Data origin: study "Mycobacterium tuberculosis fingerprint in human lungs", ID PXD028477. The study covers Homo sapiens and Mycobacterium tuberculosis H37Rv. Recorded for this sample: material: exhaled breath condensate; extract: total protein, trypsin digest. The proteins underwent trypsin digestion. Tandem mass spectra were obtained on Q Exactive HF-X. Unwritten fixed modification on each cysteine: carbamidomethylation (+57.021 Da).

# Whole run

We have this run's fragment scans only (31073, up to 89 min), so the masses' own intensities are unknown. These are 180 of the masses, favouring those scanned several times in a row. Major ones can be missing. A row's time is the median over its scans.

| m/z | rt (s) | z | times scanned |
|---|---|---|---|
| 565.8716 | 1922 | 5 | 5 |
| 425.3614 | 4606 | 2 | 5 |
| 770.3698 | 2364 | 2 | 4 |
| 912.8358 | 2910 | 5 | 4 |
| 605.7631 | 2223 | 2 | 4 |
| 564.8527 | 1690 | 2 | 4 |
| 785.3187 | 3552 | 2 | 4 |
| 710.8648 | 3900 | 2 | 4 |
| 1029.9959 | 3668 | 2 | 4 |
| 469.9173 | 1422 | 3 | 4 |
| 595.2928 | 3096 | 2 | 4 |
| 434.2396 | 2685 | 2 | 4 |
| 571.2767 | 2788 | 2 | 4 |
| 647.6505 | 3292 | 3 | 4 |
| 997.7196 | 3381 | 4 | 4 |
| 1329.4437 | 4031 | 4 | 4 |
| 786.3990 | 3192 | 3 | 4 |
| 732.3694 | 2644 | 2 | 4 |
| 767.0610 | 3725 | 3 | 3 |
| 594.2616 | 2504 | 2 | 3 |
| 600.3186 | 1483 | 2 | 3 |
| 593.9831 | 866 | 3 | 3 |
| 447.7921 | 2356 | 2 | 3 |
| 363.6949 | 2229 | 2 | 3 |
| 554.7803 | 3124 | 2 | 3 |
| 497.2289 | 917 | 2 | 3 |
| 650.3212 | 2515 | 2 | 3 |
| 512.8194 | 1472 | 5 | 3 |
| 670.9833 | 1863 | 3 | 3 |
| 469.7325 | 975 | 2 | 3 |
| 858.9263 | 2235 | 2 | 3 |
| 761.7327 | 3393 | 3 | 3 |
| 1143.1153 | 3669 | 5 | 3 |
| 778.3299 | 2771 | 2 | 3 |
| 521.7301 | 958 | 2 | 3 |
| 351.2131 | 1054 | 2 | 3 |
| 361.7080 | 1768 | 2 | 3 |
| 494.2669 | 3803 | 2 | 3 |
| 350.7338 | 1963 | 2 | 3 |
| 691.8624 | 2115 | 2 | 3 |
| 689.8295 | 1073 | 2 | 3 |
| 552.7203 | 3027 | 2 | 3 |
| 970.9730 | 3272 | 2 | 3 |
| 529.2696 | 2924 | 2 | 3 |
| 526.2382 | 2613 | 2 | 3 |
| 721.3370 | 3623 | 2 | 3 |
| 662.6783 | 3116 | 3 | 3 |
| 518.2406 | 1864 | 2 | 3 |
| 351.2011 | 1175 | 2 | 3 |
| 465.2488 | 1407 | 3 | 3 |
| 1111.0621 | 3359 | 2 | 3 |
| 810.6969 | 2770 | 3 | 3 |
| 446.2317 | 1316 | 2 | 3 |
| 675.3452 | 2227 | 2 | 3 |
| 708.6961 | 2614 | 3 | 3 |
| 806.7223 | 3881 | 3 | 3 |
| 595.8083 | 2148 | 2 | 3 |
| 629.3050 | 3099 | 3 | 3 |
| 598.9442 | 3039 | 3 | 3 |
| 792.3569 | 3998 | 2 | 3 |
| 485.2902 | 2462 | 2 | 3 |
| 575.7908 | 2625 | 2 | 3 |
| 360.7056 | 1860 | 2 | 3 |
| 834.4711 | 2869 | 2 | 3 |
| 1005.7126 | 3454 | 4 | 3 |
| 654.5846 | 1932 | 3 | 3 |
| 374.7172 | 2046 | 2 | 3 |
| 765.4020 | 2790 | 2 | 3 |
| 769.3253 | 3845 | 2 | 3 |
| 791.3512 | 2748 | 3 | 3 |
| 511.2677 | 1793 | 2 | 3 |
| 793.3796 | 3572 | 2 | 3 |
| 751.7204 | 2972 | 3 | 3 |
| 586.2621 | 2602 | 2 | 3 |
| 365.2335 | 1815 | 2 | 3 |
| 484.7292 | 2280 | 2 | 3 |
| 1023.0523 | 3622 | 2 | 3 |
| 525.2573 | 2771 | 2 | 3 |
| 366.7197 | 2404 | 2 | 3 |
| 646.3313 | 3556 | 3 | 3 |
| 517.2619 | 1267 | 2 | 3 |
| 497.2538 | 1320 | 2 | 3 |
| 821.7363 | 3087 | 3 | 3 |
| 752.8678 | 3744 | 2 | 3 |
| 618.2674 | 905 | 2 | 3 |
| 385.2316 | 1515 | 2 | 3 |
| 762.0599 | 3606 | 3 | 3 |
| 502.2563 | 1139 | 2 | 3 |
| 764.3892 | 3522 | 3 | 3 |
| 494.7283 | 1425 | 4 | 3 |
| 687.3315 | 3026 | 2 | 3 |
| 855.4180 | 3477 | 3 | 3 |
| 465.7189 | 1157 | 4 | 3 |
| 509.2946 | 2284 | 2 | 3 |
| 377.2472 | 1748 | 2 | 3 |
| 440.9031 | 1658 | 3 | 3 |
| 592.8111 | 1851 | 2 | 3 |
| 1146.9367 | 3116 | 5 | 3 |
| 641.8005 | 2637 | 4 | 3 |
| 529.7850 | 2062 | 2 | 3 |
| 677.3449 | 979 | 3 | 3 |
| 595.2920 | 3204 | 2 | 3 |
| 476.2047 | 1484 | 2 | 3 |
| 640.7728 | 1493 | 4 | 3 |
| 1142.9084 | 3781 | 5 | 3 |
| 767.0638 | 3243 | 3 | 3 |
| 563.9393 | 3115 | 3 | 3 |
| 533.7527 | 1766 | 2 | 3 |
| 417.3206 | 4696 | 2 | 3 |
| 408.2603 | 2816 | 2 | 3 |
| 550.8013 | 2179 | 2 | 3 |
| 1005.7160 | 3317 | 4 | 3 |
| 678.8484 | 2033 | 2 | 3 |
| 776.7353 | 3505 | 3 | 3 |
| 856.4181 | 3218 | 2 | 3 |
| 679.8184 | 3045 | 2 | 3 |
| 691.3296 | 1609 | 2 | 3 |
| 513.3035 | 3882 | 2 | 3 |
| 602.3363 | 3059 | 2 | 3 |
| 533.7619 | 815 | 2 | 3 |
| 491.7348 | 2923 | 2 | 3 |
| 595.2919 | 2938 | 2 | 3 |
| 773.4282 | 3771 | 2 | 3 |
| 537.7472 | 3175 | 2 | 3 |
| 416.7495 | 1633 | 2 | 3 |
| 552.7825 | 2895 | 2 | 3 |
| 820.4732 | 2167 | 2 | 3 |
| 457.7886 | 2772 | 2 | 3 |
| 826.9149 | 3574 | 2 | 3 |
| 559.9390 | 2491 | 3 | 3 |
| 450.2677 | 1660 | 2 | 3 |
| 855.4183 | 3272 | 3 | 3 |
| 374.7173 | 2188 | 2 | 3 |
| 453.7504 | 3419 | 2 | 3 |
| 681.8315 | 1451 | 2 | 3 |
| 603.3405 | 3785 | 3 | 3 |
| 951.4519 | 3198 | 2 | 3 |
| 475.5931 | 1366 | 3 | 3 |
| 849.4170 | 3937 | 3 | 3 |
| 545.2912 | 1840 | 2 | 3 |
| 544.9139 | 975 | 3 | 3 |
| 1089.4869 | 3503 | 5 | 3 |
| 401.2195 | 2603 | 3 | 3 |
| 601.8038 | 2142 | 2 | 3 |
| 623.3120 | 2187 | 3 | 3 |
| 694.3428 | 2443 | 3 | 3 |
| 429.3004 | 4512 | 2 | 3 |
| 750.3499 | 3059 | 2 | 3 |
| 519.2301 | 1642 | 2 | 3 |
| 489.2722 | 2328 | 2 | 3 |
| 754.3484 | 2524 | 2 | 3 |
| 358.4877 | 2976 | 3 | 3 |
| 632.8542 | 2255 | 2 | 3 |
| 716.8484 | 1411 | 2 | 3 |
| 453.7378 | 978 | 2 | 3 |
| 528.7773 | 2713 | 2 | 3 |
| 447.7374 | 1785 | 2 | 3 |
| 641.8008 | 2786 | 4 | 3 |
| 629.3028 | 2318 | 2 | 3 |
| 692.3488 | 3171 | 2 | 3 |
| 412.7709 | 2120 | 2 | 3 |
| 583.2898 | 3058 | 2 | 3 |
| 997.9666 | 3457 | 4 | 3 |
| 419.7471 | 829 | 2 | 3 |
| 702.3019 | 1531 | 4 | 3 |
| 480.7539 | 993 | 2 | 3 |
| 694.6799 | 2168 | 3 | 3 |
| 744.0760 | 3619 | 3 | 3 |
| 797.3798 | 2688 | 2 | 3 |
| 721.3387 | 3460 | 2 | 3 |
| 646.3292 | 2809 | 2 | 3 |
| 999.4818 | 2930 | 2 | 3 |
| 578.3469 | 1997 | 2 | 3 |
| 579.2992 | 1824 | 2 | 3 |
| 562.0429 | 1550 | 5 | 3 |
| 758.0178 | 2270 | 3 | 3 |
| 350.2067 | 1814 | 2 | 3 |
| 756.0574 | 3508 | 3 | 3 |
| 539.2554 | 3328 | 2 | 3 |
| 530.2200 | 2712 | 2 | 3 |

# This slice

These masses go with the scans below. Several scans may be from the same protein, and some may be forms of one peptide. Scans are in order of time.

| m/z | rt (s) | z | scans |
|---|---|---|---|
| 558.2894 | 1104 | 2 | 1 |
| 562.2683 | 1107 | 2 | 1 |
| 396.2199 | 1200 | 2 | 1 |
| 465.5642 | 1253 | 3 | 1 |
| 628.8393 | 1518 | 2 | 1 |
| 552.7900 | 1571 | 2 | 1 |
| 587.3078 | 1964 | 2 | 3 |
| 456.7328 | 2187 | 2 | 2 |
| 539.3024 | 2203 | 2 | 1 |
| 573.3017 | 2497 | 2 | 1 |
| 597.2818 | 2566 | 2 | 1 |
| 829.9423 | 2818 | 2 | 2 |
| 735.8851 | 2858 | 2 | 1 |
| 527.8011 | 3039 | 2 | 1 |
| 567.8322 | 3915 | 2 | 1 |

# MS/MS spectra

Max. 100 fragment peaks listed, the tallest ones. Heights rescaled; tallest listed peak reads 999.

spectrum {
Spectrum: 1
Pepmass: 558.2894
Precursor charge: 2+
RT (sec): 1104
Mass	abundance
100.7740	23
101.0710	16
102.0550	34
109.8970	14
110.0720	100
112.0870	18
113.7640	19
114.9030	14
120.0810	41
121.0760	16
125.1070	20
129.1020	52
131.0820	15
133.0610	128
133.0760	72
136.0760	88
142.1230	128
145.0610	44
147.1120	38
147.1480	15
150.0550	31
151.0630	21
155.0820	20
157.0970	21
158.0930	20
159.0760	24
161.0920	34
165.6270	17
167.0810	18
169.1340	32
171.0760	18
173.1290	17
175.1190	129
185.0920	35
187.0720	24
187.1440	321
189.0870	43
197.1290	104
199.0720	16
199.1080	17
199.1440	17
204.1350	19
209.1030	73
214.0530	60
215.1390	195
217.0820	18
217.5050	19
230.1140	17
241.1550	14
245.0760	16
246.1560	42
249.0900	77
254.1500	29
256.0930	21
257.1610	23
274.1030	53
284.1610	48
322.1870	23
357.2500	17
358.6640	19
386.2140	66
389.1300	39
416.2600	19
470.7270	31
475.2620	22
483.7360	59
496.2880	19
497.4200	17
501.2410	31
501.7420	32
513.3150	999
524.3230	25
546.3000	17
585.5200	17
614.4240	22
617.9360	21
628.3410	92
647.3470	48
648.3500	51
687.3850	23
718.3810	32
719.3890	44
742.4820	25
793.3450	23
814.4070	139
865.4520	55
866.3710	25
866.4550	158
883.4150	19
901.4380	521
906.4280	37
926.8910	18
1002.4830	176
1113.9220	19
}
Putative peptide: ITSGEDPGIAR
ID confidence: 0.99
Protein: SnoaL-like domain-containing protein (Rv0333, O33273, Mycobacterium tuberculosis)
Peak annotations:
102.0550,E immonium
112.0870,R-NH3 immonium
145.0610,int SG
155.0820,int PG
158.0930,y1-NH3
159.0760,int GE-CO
161.0920,int TS-CO
171.0760,int TS-H2O
175.1190,y1
187.0720,int GE
187.1440,a2
189.0870,int TS
197.1290,b2-H2O
215.1390,b2
217.0820,int ED-CO
245.0760,int ED
246.1560,y2
256.0930,int SGE-H2O
257.1610,y5++
274.1030,int SGE
284.1610,b3-H2O
389.1300,int SGED
416.2600,y4
496.2880,y5-NH3
501.7420,y10++
513.3150,y5
628.3410,y6
814.4070,y8
901.4380,y9
1002.4830,y10

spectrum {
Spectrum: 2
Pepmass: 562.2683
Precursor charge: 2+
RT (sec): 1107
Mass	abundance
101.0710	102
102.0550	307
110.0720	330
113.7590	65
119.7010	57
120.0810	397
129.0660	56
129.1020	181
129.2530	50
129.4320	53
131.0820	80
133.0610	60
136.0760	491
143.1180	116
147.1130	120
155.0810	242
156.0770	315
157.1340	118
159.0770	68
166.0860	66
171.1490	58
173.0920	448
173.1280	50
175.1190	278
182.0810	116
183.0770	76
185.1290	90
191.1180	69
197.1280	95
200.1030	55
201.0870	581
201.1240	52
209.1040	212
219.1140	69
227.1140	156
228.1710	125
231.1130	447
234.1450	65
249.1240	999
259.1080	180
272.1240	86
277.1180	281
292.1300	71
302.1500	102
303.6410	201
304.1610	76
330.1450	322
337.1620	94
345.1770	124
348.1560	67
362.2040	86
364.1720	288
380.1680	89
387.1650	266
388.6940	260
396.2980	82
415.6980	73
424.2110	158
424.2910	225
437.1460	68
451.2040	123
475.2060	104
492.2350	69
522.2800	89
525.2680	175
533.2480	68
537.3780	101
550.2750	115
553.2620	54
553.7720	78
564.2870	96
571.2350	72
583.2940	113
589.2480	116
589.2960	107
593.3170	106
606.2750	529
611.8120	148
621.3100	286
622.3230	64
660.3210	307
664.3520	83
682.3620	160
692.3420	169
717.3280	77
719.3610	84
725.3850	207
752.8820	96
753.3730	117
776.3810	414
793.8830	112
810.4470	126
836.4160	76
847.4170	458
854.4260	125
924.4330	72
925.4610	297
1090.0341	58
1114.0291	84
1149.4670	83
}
Putative peptide: EFAGLNQHAH
ID confidence: 0.99
Protein: Probable enoyl-CoA hydratase EchA3 (Enoyl hydrase) (Unsaturated acyl-CoA hydratase) (Crotonase) (echA3, I6Y8B5, Mycobacterium tuberculosis)
Peak annotations:
101.0710,Q immonium
102.0550,a1
110.0720,H immonium
120.0810,F immonium
156.0770,y1
209.1040,y2-H2O
227.1140,y2
249.1240,a2
259.1080,b2-H2O
277.1180,b2
303.6410,y5++
330.1450,b3-H2O
337.1620,int QHA
348.1560,b3
364.1720,y3
380.1680,int NQH
387.1650,b4-H2O
388.6940,y7++
415.6980,y8-NH3++
424.2110,y8++
451.2040,int NQHA
475.2060,y4-NH3
492.2350,y4
553.2620,precursor-H2O++
589.2480,y5-NH3
606.2750,y5
719.3610,y6
776.3810,y7
847.4170,y8

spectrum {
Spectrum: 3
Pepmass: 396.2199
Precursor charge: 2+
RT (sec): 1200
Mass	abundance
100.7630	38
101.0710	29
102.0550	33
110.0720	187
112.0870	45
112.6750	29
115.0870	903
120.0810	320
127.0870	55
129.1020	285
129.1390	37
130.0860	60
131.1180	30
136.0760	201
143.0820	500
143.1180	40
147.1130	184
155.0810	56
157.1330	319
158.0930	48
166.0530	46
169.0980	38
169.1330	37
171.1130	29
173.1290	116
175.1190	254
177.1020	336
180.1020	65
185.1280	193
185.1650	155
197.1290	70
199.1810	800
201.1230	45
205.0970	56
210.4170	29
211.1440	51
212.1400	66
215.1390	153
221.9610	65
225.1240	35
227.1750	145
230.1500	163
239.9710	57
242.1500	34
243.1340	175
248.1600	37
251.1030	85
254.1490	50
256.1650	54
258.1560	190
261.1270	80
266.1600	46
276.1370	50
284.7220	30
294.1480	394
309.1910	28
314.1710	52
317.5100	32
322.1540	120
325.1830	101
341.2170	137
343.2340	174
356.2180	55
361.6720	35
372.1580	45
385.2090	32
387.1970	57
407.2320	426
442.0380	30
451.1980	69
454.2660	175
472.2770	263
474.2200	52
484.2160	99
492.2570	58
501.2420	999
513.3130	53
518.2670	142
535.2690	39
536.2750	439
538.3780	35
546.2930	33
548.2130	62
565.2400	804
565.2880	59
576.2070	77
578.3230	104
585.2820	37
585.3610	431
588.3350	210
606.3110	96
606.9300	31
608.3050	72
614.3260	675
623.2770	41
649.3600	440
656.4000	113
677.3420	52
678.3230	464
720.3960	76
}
Putative peptide: AALEIM(+15.99)K
ID confidence: 0.95
Protein: Probable enoyl-CoA hydratase EchA3 (Enoyl hydrase) (Unsaturated acyl-CoA hydratase) (Crotonase) (echA3, I6Y8B5, Mycobacterium tuberculosis) (or a close relative)
Peak annotations:
102.0550,E immonium
115.0870,a2
129.1020,y1-H2O
130.0860,y1-NH3
143.0820,b2
147.1130,y1
230.1500,y2-CH4SO
256.1650,b3
276.1370,y2-H2O
294.1480,y2
314.1710,int ALE
325.1830,y5++
343.2340,y3-CH4SO
356.2180,int LEI
385.2090,b4
407.2320,y3
472.2770,y4-CH4SO
518.2670,y4-H2O
536.2750,y4
585.3610,y5-CH4SO
649.3600,y5
656.4000,y6-CH4SO
720.3960,y6

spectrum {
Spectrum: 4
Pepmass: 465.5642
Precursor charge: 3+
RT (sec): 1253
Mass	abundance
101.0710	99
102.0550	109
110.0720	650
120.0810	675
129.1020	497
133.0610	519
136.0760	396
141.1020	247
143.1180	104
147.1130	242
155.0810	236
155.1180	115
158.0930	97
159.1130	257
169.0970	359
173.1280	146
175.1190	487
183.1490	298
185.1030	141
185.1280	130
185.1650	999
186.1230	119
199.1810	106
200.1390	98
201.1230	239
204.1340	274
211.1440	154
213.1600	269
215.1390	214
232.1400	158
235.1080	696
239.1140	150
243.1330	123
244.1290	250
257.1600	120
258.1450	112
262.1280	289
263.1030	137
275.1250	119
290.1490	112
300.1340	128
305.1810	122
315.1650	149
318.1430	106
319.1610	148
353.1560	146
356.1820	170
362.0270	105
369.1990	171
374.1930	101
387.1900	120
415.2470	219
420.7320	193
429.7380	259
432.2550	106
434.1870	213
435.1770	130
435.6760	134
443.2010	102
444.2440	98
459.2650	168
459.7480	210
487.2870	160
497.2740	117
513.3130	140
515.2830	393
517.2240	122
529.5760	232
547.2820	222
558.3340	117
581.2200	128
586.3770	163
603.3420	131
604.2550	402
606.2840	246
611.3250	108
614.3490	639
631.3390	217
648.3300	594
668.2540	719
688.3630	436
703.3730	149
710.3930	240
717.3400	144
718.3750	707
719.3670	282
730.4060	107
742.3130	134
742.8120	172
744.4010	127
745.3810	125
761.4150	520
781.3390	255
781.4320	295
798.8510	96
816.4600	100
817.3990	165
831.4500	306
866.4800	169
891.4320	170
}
Putative peptide: KDSIAVISM(+15.99)DDGK
ID confidence: 0.99
Protein: Probable enoyl-CoA hydratase EchA3 (Enoyl hydrase) (Unsaturated acyl-CoA hydratase) (Crotonase) (echA3, I6Y8B5, Mycobacterium tuberculosis)
Peak annotations:
129.1020,y1-H2O
147.1130,y1
186.1230,y2-H2O
204.1340,y2
244.1290,b2
258.1450,b5++
319.1610,y3
434.1870,y4
444.2440,b4
487.2870,a5
497.2740,b5-H2O
515.2830,b5
517.2240,y5-CH4SO
581.2200,y5
604.2550,y6-CH4SO
614.3490,b6
668.2540,y6
717.3400,y7-CH4SO
781.3390,y7
Probably mixed in: DFNTHAVELHGR (3+, m/z 465.90): y1 175.1190, y2 232.1400, b2 263.1030, y3 369.1990, y5 611.3250, y6 710.3930, y7 781.4320

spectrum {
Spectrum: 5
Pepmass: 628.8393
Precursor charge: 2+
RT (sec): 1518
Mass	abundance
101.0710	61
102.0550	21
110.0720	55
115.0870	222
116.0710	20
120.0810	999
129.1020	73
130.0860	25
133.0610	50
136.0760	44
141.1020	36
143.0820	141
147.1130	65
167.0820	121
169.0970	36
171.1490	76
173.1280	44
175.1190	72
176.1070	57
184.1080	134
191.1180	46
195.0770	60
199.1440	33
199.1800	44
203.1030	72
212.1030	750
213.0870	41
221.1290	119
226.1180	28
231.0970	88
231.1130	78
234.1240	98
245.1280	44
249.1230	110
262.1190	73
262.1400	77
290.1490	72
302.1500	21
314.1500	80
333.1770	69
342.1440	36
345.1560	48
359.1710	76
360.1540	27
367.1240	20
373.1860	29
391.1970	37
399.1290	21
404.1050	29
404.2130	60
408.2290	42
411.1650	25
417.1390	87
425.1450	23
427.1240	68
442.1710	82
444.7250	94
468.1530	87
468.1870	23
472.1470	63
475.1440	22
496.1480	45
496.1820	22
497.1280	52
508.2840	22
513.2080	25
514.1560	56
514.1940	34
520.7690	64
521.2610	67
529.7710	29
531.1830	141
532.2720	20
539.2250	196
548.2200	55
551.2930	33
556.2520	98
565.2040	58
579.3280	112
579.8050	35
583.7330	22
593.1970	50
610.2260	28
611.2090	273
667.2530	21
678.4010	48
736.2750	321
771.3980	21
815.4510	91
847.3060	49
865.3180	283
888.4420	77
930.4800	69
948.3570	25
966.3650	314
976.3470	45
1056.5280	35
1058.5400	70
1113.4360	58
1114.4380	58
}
Putative peptide: VVQDHVASVFR
ID confidence: 0.99
Protein: SnoaL-like domain-containing protein (Rv0333, O33273, Mycobacterium tuberculosis)
Peak annotations:
101.0710,Q immonium
110.0720,H immonium
120.0810,F immonium
171.1490,a2
175.1190,y1
199.1440,b2
290.1490,b5++
408.2290,y7++
508.2840,y4
520.7690,y9-H2O++
521.2610,y9-NH3++
529.7710,y9++
579.3280,y5
678.4010,y6
815.4510,y7
930.4800,y8
1058.5400,y9

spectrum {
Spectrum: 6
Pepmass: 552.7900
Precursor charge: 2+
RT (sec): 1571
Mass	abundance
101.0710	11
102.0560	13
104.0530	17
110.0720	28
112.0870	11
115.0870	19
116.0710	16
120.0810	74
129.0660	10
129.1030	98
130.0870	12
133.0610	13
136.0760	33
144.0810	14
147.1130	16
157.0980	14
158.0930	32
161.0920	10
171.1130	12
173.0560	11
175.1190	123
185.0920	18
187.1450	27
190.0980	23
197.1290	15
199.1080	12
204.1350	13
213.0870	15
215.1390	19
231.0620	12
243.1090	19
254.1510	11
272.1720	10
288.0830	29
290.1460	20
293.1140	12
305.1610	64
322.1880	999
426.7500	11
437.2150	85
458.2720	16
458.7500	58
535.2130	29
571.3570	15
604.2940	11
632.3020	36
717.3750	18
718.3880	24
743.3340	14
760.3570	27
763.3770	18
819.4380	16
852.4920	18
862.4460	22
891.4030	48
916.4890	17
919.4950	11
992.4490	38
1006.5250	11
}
Putative peptide: STPTM(+15.99)LSVPR
ID confidence: 0.90
Protein: Endolytic murein transglycosylase (mltG, I6XEK6, Mycobacterium tuberculosis)
Peak annotations:
104.0530,M immonium
112.0870,R-NH3 immonium
158.0930,y1-NH3
161.0920,a2
175.1190,y1
272.1720,y2
426.7500,y8-CH4SO++
458.2720,y4
458.7500,y8++
571.3570,y5
718.3880,y6
819.4380,y7
852.4920,y8-CH4SO
916.4890,y8

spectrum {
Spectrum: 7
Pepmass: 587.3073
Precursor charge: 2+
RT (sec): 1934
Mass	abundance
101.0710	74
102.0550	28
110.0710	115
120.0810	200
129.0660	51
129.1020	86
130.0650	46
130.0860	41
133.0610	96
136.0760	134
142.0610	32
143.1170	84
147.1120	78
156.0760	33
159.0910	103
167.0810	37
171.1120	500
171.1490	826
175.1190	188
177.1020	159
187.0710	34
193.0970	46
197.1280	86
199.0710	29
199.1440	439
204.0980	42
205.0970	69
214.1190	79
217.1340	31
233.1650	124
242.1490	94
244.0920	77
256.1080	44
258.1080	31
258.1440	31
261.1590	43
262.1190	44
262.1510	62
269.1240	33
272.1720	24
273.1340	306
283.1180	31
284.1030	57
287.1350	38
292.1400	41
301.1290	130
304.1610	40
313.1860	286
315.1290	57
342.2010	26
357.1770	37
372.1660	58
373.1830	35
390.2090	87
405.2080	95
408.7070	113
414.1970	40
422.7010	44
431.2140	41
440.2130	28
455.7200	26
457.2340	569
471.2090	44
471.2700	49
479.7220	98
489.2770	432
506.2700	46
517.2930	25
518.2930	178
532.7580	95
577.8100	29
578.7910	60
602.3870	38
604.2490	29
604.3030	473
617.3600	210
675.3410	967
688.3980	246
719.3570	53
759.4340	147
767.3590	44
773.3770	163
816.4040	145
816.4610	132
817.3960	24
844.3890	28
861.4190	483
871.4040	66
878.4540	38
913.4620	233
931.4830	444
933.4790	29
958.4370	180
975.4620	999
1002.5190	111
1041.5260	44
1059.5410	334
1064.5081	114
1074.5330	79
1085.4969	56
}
Putative peptide: VVNWADVQSR
ID confidence: 0.99
Protein: Superoxide dismutase [Fe] (sodB, P9WGE7, Mycobacterium tuberculosis)
Peak annotations:
101.0710,Q immonium
159.0910,W immonium
171.1490,a2
175.1190,y1
187.0710,int AD
199.1440,b2
214.1190,int VN
262.1510,y2
273.1340,int NW-CO
301.1290,int NW
313.1860,b3
372.1660,int NWA
373.1830,y3-NH3
390.2090,y3
414.1970,int ADVQ
422.7010,y7-NH3++
431.2140,y7++
471.2700,y4-H2O
479.7220,y8-NH3++
489.2770,y4
578.7910,precursor-NH3++
604.3030,y5
675.3410,y6
844.3890,y7-NH3
861.4190,y7
958.4370,y8-NH3
975.4620,y8
1074.5330,y9

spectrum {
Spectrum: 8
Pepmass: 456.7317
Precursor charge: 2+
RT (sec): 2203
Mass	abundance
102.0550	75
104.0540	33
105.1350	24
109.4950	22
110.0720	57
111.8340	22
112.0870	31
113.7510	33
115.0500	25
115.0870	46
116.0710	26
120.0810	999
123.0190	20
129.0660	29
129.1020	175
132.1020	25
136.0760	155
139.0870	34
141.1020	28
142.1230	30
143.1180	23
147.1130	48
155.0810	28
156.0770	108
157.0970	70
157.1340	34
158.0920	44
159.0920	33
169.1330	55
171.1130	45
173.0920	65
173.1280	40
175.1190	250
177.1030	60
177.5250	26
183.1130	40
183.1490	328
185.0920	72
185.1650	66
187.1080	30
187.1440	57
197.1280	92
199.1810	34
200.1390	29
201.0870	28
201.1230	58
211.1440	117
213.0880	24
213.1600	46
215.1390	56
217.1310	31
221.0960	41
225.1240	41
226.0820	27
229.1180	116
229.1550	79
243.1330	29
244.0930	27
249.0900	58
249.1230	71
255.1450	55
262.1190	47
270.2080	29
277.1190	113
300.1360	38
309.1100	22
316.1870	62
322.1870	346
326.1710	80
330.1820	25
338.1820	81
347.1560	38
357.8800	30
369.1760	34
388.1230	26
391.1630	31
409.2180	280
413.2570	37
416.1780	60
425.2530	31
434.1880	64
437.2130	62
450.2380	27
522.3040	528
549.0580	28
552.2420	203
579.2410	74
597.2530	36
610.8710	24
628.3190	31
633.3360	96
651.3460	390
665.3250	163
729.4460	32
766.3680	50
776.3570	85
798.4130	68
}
Putative peptide: GGFELAYR
ID confidence: 0.99
Protein: Probable enoyl-CoA hydratase EchA3 (Enoyl hydrase) (Unsaturated acyl-CoA hydratase) (Crotonase) (echA3, I6Y8B5, Mycobacterium tuberculosis)
Peak annotations:
102.0550,E immonium
112.0870,R-NH3 immonium
115.0500,b2
120.0810,F immonium
136.0760,Y immonium
158.0920,y1-NH3
175.1190,y1
262.1190,b3
338.1820,y2
391.1630,b4
409.2180,y3
522.3040,y4
633.3360,y5-H2O
651.3460,y5
798.4130,y6

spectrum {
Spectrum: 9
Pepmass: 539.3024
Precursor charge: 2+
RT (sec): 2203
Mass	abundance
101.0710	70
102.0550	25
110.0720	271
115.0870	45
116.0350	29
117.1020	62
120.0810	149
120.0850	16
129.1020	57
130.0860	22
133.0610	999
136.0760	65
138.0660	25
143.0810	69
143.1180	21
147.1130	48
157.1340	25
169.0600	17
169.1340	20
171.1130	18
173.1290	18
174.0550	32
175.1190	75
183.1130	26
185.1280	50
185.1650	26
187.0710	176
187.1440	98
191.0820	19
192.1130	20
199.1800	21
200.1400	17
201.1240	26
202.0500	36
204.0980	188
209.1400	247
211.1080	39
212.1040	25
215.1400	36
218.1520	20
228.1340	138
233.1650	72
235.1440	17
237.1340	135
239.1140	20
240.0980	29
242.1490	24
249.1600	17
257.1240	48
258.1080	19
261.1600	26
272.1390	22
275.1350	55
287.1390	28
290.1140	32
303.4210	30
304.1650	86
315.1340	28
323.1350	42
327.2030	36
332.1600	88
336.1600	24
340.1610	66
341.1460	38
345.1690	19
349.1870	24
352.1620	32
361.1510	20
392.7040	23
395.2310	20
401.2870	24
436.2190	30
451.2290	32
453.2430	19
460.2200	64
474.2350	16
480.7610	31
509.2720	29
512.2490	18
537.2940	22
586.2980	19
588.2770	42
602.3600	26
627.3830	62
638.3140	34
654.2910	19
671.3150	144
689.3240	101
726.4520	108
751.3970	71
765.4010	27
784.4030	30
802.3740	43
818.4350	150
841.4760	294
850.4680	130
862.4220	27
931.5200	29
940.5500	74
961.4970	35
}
Putative peptide: HVDVPELLR
ID confidence: 0.90
Protein: mannose-6-phosphate isomerase (manA, O05898, Mycobacterium tuberculosis)
Peak annotations:
102.0550,E immonium
110.0720,H immonium
175.1190,y1
209.1400,a2
237.1340,b2
352.1620,b3
401.2870,y3
451.2290,b4
627.3830,y5
726.4520,y6
841.4760,y7
940.5500,y8

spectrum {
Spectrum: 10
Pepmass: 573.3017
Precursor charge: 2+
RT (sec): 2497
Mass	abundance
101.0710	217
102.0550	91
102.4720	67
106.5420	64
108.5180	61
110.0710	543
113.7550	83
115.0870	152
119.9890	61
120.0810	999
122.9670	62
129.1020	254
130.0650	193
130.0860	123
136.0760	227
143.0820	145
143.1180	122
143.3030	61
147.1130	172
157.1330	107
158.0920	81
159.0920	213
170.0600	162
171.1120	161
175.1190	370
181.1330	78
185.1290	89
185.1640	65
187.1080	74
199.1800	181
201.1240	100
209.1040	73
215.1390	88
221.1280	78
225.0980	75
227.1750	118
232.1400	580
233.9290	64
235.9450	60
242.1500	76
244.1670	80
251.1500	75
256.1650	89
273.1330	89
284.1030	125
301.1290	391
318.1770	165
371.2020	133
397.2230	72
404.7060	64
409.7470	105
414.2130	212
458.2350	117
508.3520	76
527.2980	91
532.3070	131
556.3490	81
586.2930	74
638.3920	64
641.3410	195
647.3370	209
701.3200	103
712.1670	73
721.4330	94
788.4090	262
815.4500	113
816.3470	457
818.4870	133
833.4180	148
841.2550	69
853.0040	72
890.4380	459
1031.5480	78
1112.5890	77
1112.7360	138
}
Putative peptide: AALGWDTLGNK
ID confidence: 0.99
Protein: Superoxide dismutase [Fe] (sodB, P9WGE7, Mycobacterium tuberculosis)
Peak annotations:
115.0870,a2
129.1020,y1-H2O
130.0860,y1-NH3
143.0820,b2
147.1130,y1
159.0920,W immonium
256.1650,b3
318.1770,y3
532.3070,y5
647.3370,y6
833.4180,y7
890.4380,y8

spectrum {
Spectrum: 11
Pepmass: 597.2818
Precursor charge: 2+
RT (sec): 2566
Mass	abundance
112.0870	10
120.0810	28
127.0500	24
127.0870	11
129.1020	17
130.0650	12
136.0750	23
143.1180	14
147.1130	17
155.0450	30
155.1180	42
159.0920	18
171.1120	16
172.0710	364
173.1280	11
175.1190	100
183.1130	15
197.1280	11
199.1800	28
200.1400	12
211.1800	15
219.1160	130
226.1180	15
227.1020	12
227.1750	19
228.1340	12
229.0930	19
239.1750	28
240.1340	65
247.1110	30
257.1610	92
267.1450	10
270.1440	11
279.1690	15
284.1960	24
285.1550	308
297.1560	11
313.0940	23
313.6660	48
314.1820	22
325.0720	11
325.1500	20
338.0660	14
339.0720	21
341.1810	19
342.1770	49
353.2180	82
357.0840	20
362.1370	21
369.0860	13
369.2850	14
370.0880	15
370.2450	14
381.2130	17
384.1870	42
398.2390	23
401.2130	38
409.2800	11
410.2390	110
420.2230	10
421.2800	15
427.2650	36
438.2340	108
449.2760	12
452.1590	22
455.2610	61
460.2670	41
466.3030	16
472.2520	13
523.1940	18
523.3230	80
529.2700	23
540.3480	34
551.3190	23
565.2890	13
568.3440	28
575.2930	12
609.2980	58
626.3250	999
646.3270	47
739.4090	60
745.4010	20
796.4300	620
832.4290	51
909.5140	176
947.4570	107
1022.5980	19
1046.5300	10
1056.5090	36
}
Putative peptide: M(+15.99)VDSVADWVR
ID confidence: 0.90
Protein: Putative transport protein Rv1101c (Rv1101c, P9WFM3, Mycobacterium tuberculosis)
Peak annotations:
112.0870,R-NH3 immonium
159.0920,W immonium
175.1190,y1
183.1130,b2-CH4SO
219.1160,a2
247.1110,b2
257.1610,y2-NH3
362.1370,b3
460.2670,y3
565.2890,precursor-CH4SO++
575.2930,y4
646.3270,y5
745.4010,y6
832.4290,y7
947.4570,y8
1046.5300,y9
Probably mixed in: GNLIGIPGAPER (2+, m/z 597.34): b2 172.0710, b3 285.1550, b4 398.2390, y3 401.2130, b5 455.2610, y4 472.2520, y5 529.2700, b6 568.3440, y6 626.3250, y7 739.4090, y8 796.4300, y9 909.5140, y10 1022.5980

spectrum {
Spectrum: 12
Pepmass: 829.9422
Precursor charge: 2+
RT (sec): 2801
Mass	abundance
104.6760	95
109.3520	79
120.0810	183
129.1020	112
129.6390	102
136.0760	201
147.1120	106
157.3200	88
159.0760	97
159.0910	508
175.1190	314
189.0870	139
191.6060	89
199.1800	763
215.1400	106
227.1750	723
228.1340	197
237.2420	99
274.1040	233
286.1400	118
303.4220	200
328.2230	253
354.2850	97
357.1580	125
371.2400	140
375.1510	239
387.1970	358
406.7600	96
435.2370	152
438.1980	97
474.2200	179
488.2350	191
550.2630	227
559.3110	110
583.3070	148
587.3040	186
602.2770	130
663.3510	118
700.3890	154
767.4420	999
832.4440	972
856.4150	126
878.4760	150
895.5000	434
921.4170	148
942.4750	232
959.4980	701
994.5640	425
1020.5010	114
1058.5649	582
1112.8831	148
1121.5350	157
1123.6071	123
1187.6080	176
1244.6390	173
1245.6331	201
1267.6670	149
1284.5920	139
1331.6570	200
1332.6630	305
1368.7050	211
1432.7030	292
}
Putative peptide: ILTSGEVQPAIDM(+15.99)LR
ID confidence: 0.99
Protein: Probable enoyl-CoA hydratase EchA3 (Enoyl hydrase) (Unsaturated acyl-CoA hydratase) (Crotonase) (echA3, I6Y8B5, Mycobacterium tuberculosis)
Peak annotations:
175.1190,y1
199.1800,a2
227.1750,b2
274.1040,int SGE
286.1400,int GEV
328.2230,b3
371.2400,y3-CH4SO
375.1510,int TSGE
435.2370,y3
550.2630,y4
583.3070,b6-H2O
663.3510,y5
700.3890,b7
767.4420,y7-CH4SO
895.5000,y8-CH4SO
942.4750,y8-NH3
959.4980,y8
994.5640,y9-CH4SO
1058.5649,y9
1123.6071,y10-CH4SO
1187.6080,y10
1244.6390,y11
1245.6331,y11 iso1
1267.6670,y12-CH4SO
1331.6570,y12
1332.6630,y12 iso1
1368.7050,y13-CH4SO
1432.7030,y13

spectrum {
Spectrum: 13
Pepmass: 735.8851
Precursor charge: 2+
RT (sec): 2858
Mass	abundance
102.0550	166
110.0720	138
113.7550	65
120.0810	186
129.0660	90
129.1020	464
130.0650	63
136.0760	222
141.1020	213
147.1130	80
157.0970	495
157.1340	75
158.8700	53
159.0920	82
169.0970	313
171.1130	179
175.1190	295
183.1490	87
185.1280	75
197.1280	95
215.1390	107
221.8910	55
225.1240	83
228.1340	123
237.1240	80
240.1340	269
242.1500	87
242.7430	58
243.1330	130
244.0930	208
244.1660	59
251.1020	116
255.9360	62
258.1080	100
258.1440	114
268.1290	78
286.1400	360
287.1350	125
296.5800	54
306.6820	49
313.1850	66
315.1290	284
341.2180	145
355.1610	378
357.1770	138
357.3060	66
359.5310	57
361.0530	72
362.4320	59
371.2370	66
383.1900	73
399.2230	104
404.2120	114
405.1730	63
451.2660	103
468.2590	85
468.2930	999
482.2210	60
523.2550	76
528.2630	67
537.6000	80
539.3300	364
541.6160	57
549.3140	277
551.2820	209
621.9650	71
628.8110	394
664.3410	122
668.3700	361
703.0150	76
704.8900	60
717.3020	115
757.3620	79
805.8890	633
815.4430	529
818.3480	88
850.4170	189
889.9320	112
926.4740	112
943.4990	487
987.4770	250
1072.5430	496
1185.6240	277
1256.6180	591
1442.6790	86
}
Putative peptide: GVELEQFEAPPVR
ID confidence: 0.99
Protein: Putative transport protein Rv1101c (Rv1101c, P9WFM3, Mycobacterium tuberculosis)
Peak annotations:
102.0550,E immonium
120.0810,F immonium
129.1020,a2
157.0970,b2
175.1190,y1
258.1440,a3
268.1290,b3-H2O
286.1400,b3
371.2370,y3
399.2230,b4
451.2660,y4-NH3
468.2930,y4
528.2630,b5
539.3300,y5
668.3700,y6
815.4430,y7
926.4740,y8-NH3
943.4990,y8
1072.5430,y9
1185.6240,y10
Probably mixed in: IGADAPAPAADPTAHWDGAVFR (3+, m/z 736.02): b2 171.1130, b3 242.1500, b4 357.1770, y5 549.3140, y6 664.3410, y7 850.4170, y8 987.4770, y11 1256.6180, y13 1442.6790

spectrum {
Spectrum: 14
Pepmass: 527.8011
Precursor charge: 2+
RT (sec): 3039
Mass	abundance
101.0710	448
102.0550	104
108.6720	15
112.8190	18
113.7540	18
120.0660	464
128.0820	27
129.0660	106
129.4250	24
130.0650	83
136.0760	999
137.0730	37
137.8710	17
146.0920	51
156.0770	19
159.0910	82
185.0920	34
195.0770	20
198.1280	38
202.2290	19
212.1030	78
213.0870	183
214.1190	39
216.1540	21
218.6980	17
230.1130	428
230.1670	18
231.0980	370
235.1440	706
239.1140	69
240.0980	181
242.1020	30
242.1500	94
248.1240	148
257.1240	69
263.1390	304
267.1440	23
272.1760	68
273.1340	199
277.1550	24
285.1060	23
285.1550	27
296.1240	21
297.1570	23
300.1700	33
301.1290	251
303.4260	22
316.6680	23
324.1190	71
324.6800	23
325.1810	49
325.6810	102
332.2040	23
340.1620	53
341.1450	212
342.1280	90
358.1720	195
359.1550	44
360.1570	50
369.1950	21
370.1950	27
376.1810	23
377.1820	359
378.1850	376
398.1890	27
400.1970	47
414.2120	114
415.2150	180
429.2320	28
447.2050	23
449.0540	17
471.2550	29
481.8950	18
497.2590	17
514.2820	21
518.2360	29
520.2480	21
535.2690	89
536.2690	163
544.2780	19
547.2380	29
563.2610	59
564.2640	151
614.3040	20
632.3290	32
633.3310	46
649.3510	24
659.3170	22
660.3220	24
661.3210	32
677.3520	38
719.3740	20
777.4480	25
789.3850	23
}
Putative peptide: unknown

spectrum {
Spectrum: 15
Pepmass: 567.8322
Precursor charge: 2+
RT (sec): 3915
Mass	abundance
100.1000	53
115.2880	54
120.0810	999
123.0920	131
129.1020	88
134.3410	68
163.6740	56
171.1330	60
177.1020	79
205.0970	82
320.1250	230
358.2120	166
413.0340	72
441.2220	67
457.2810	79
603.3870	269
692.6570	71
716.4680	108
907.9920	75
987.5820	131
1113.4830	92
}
Putative peptide: FGDVLPFLVK
ID confidence: 0.95
Protein: mannose-6-phosphate isomerase (manA, O05898, Mycobacterium tuberculosis)
Peak annotations:
120.0810,F immonium
129.1020,y1-H2O
177.1020,a2
205.0970,b2
320.1250,b3
358.2120,int LPF
457.2810,y8-NH3++
603.3870,y5
716.4680,y6
987.5820,y9

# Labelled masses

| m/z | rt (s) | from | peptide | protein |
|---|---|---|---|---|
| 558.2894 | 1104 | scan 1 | ITSGEDPGIAR | SnoaL-like domain-containing protein (O33273) |
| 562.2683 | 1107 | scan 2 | EFAGLNQHAH | echA3 |
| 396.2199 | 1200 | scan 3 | AALEIM(+15.99)K | echA3 (or a close relative) |
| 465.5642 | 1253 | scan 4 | KDSIAVISM(+15.99)DDGK | echA3 |
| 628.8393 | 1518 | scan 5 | VVQDHVASVFR | SnoaL-like domain-containing protein (O33273) |
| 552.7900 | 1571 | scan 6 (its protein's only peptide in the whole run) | STPTM(+15.99)LSVPR | mltG (rests on one peptide) |
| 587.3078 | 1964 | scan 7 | VVNWADVQSR | sodB |
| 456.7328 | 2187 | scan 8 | GGFELAYR | echA3 |
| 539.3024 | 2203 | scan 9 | HVDVPELLR | manA |
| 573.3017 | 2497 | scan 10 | AALGWDTLGNK | sodB |
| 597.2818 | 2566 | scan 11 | M(+15.99)VDSVADWVR | Rv1101c |
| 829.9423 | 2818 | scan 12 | ILTSGEVQPAIDM(+15.99)LR | echA3 |
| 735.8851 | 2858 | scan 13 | GVELEQFEAPPVR | Rv1101c |
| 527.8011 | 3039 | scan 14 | not assigned | - |
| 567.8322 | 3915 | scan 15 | FGDVLPFLVK | manA |

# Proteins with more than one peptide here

- Scans 1 and 5: 2 peptides of SnoaL-like domain-containing protein (Rv0333, O33273, Mycobacterium tuberculosis). These scans cover residues 76-86 and 94-104 of its 124 residues.
- Scans 2, 3, 4, 8 and 12: 5 peptides of Probable enoyl-CoA hydratase EchA3 (Enoyl hydrase) (Unsaturated acyl-CoA hydratase) (Crotonase) (echA3, I6Y8B5, Mycobacterium tuberculosis). These scans cover residues 10-22, 66-88, 140-146 and 194-203 of its 231 residues. 1 of the peptides could also come from a close relative.
- Scans 7 and 10: 2 peptides of Superoxide dismutase [Fe] (sodB, P9WGE7, Mycobacterium tuberculosis). These scans cover residues 126-136 and 184-193 of its 207 residues.
- Scans 9 and 15: 2 peptides of mannose-6-phosphate isomerase (manA, O05898, Mycobacterium tuberculosis). These scans cover residues 77-86 and 290-298 of its 408 residues.
- Scans 11 and 13: 2 peptides of Putative transport protein Rv1101c (Rv1101c, P9WFM3, Mycobacterium tuberculosis). These scans cover residues 91-100 and 351-363 of its 385 residues.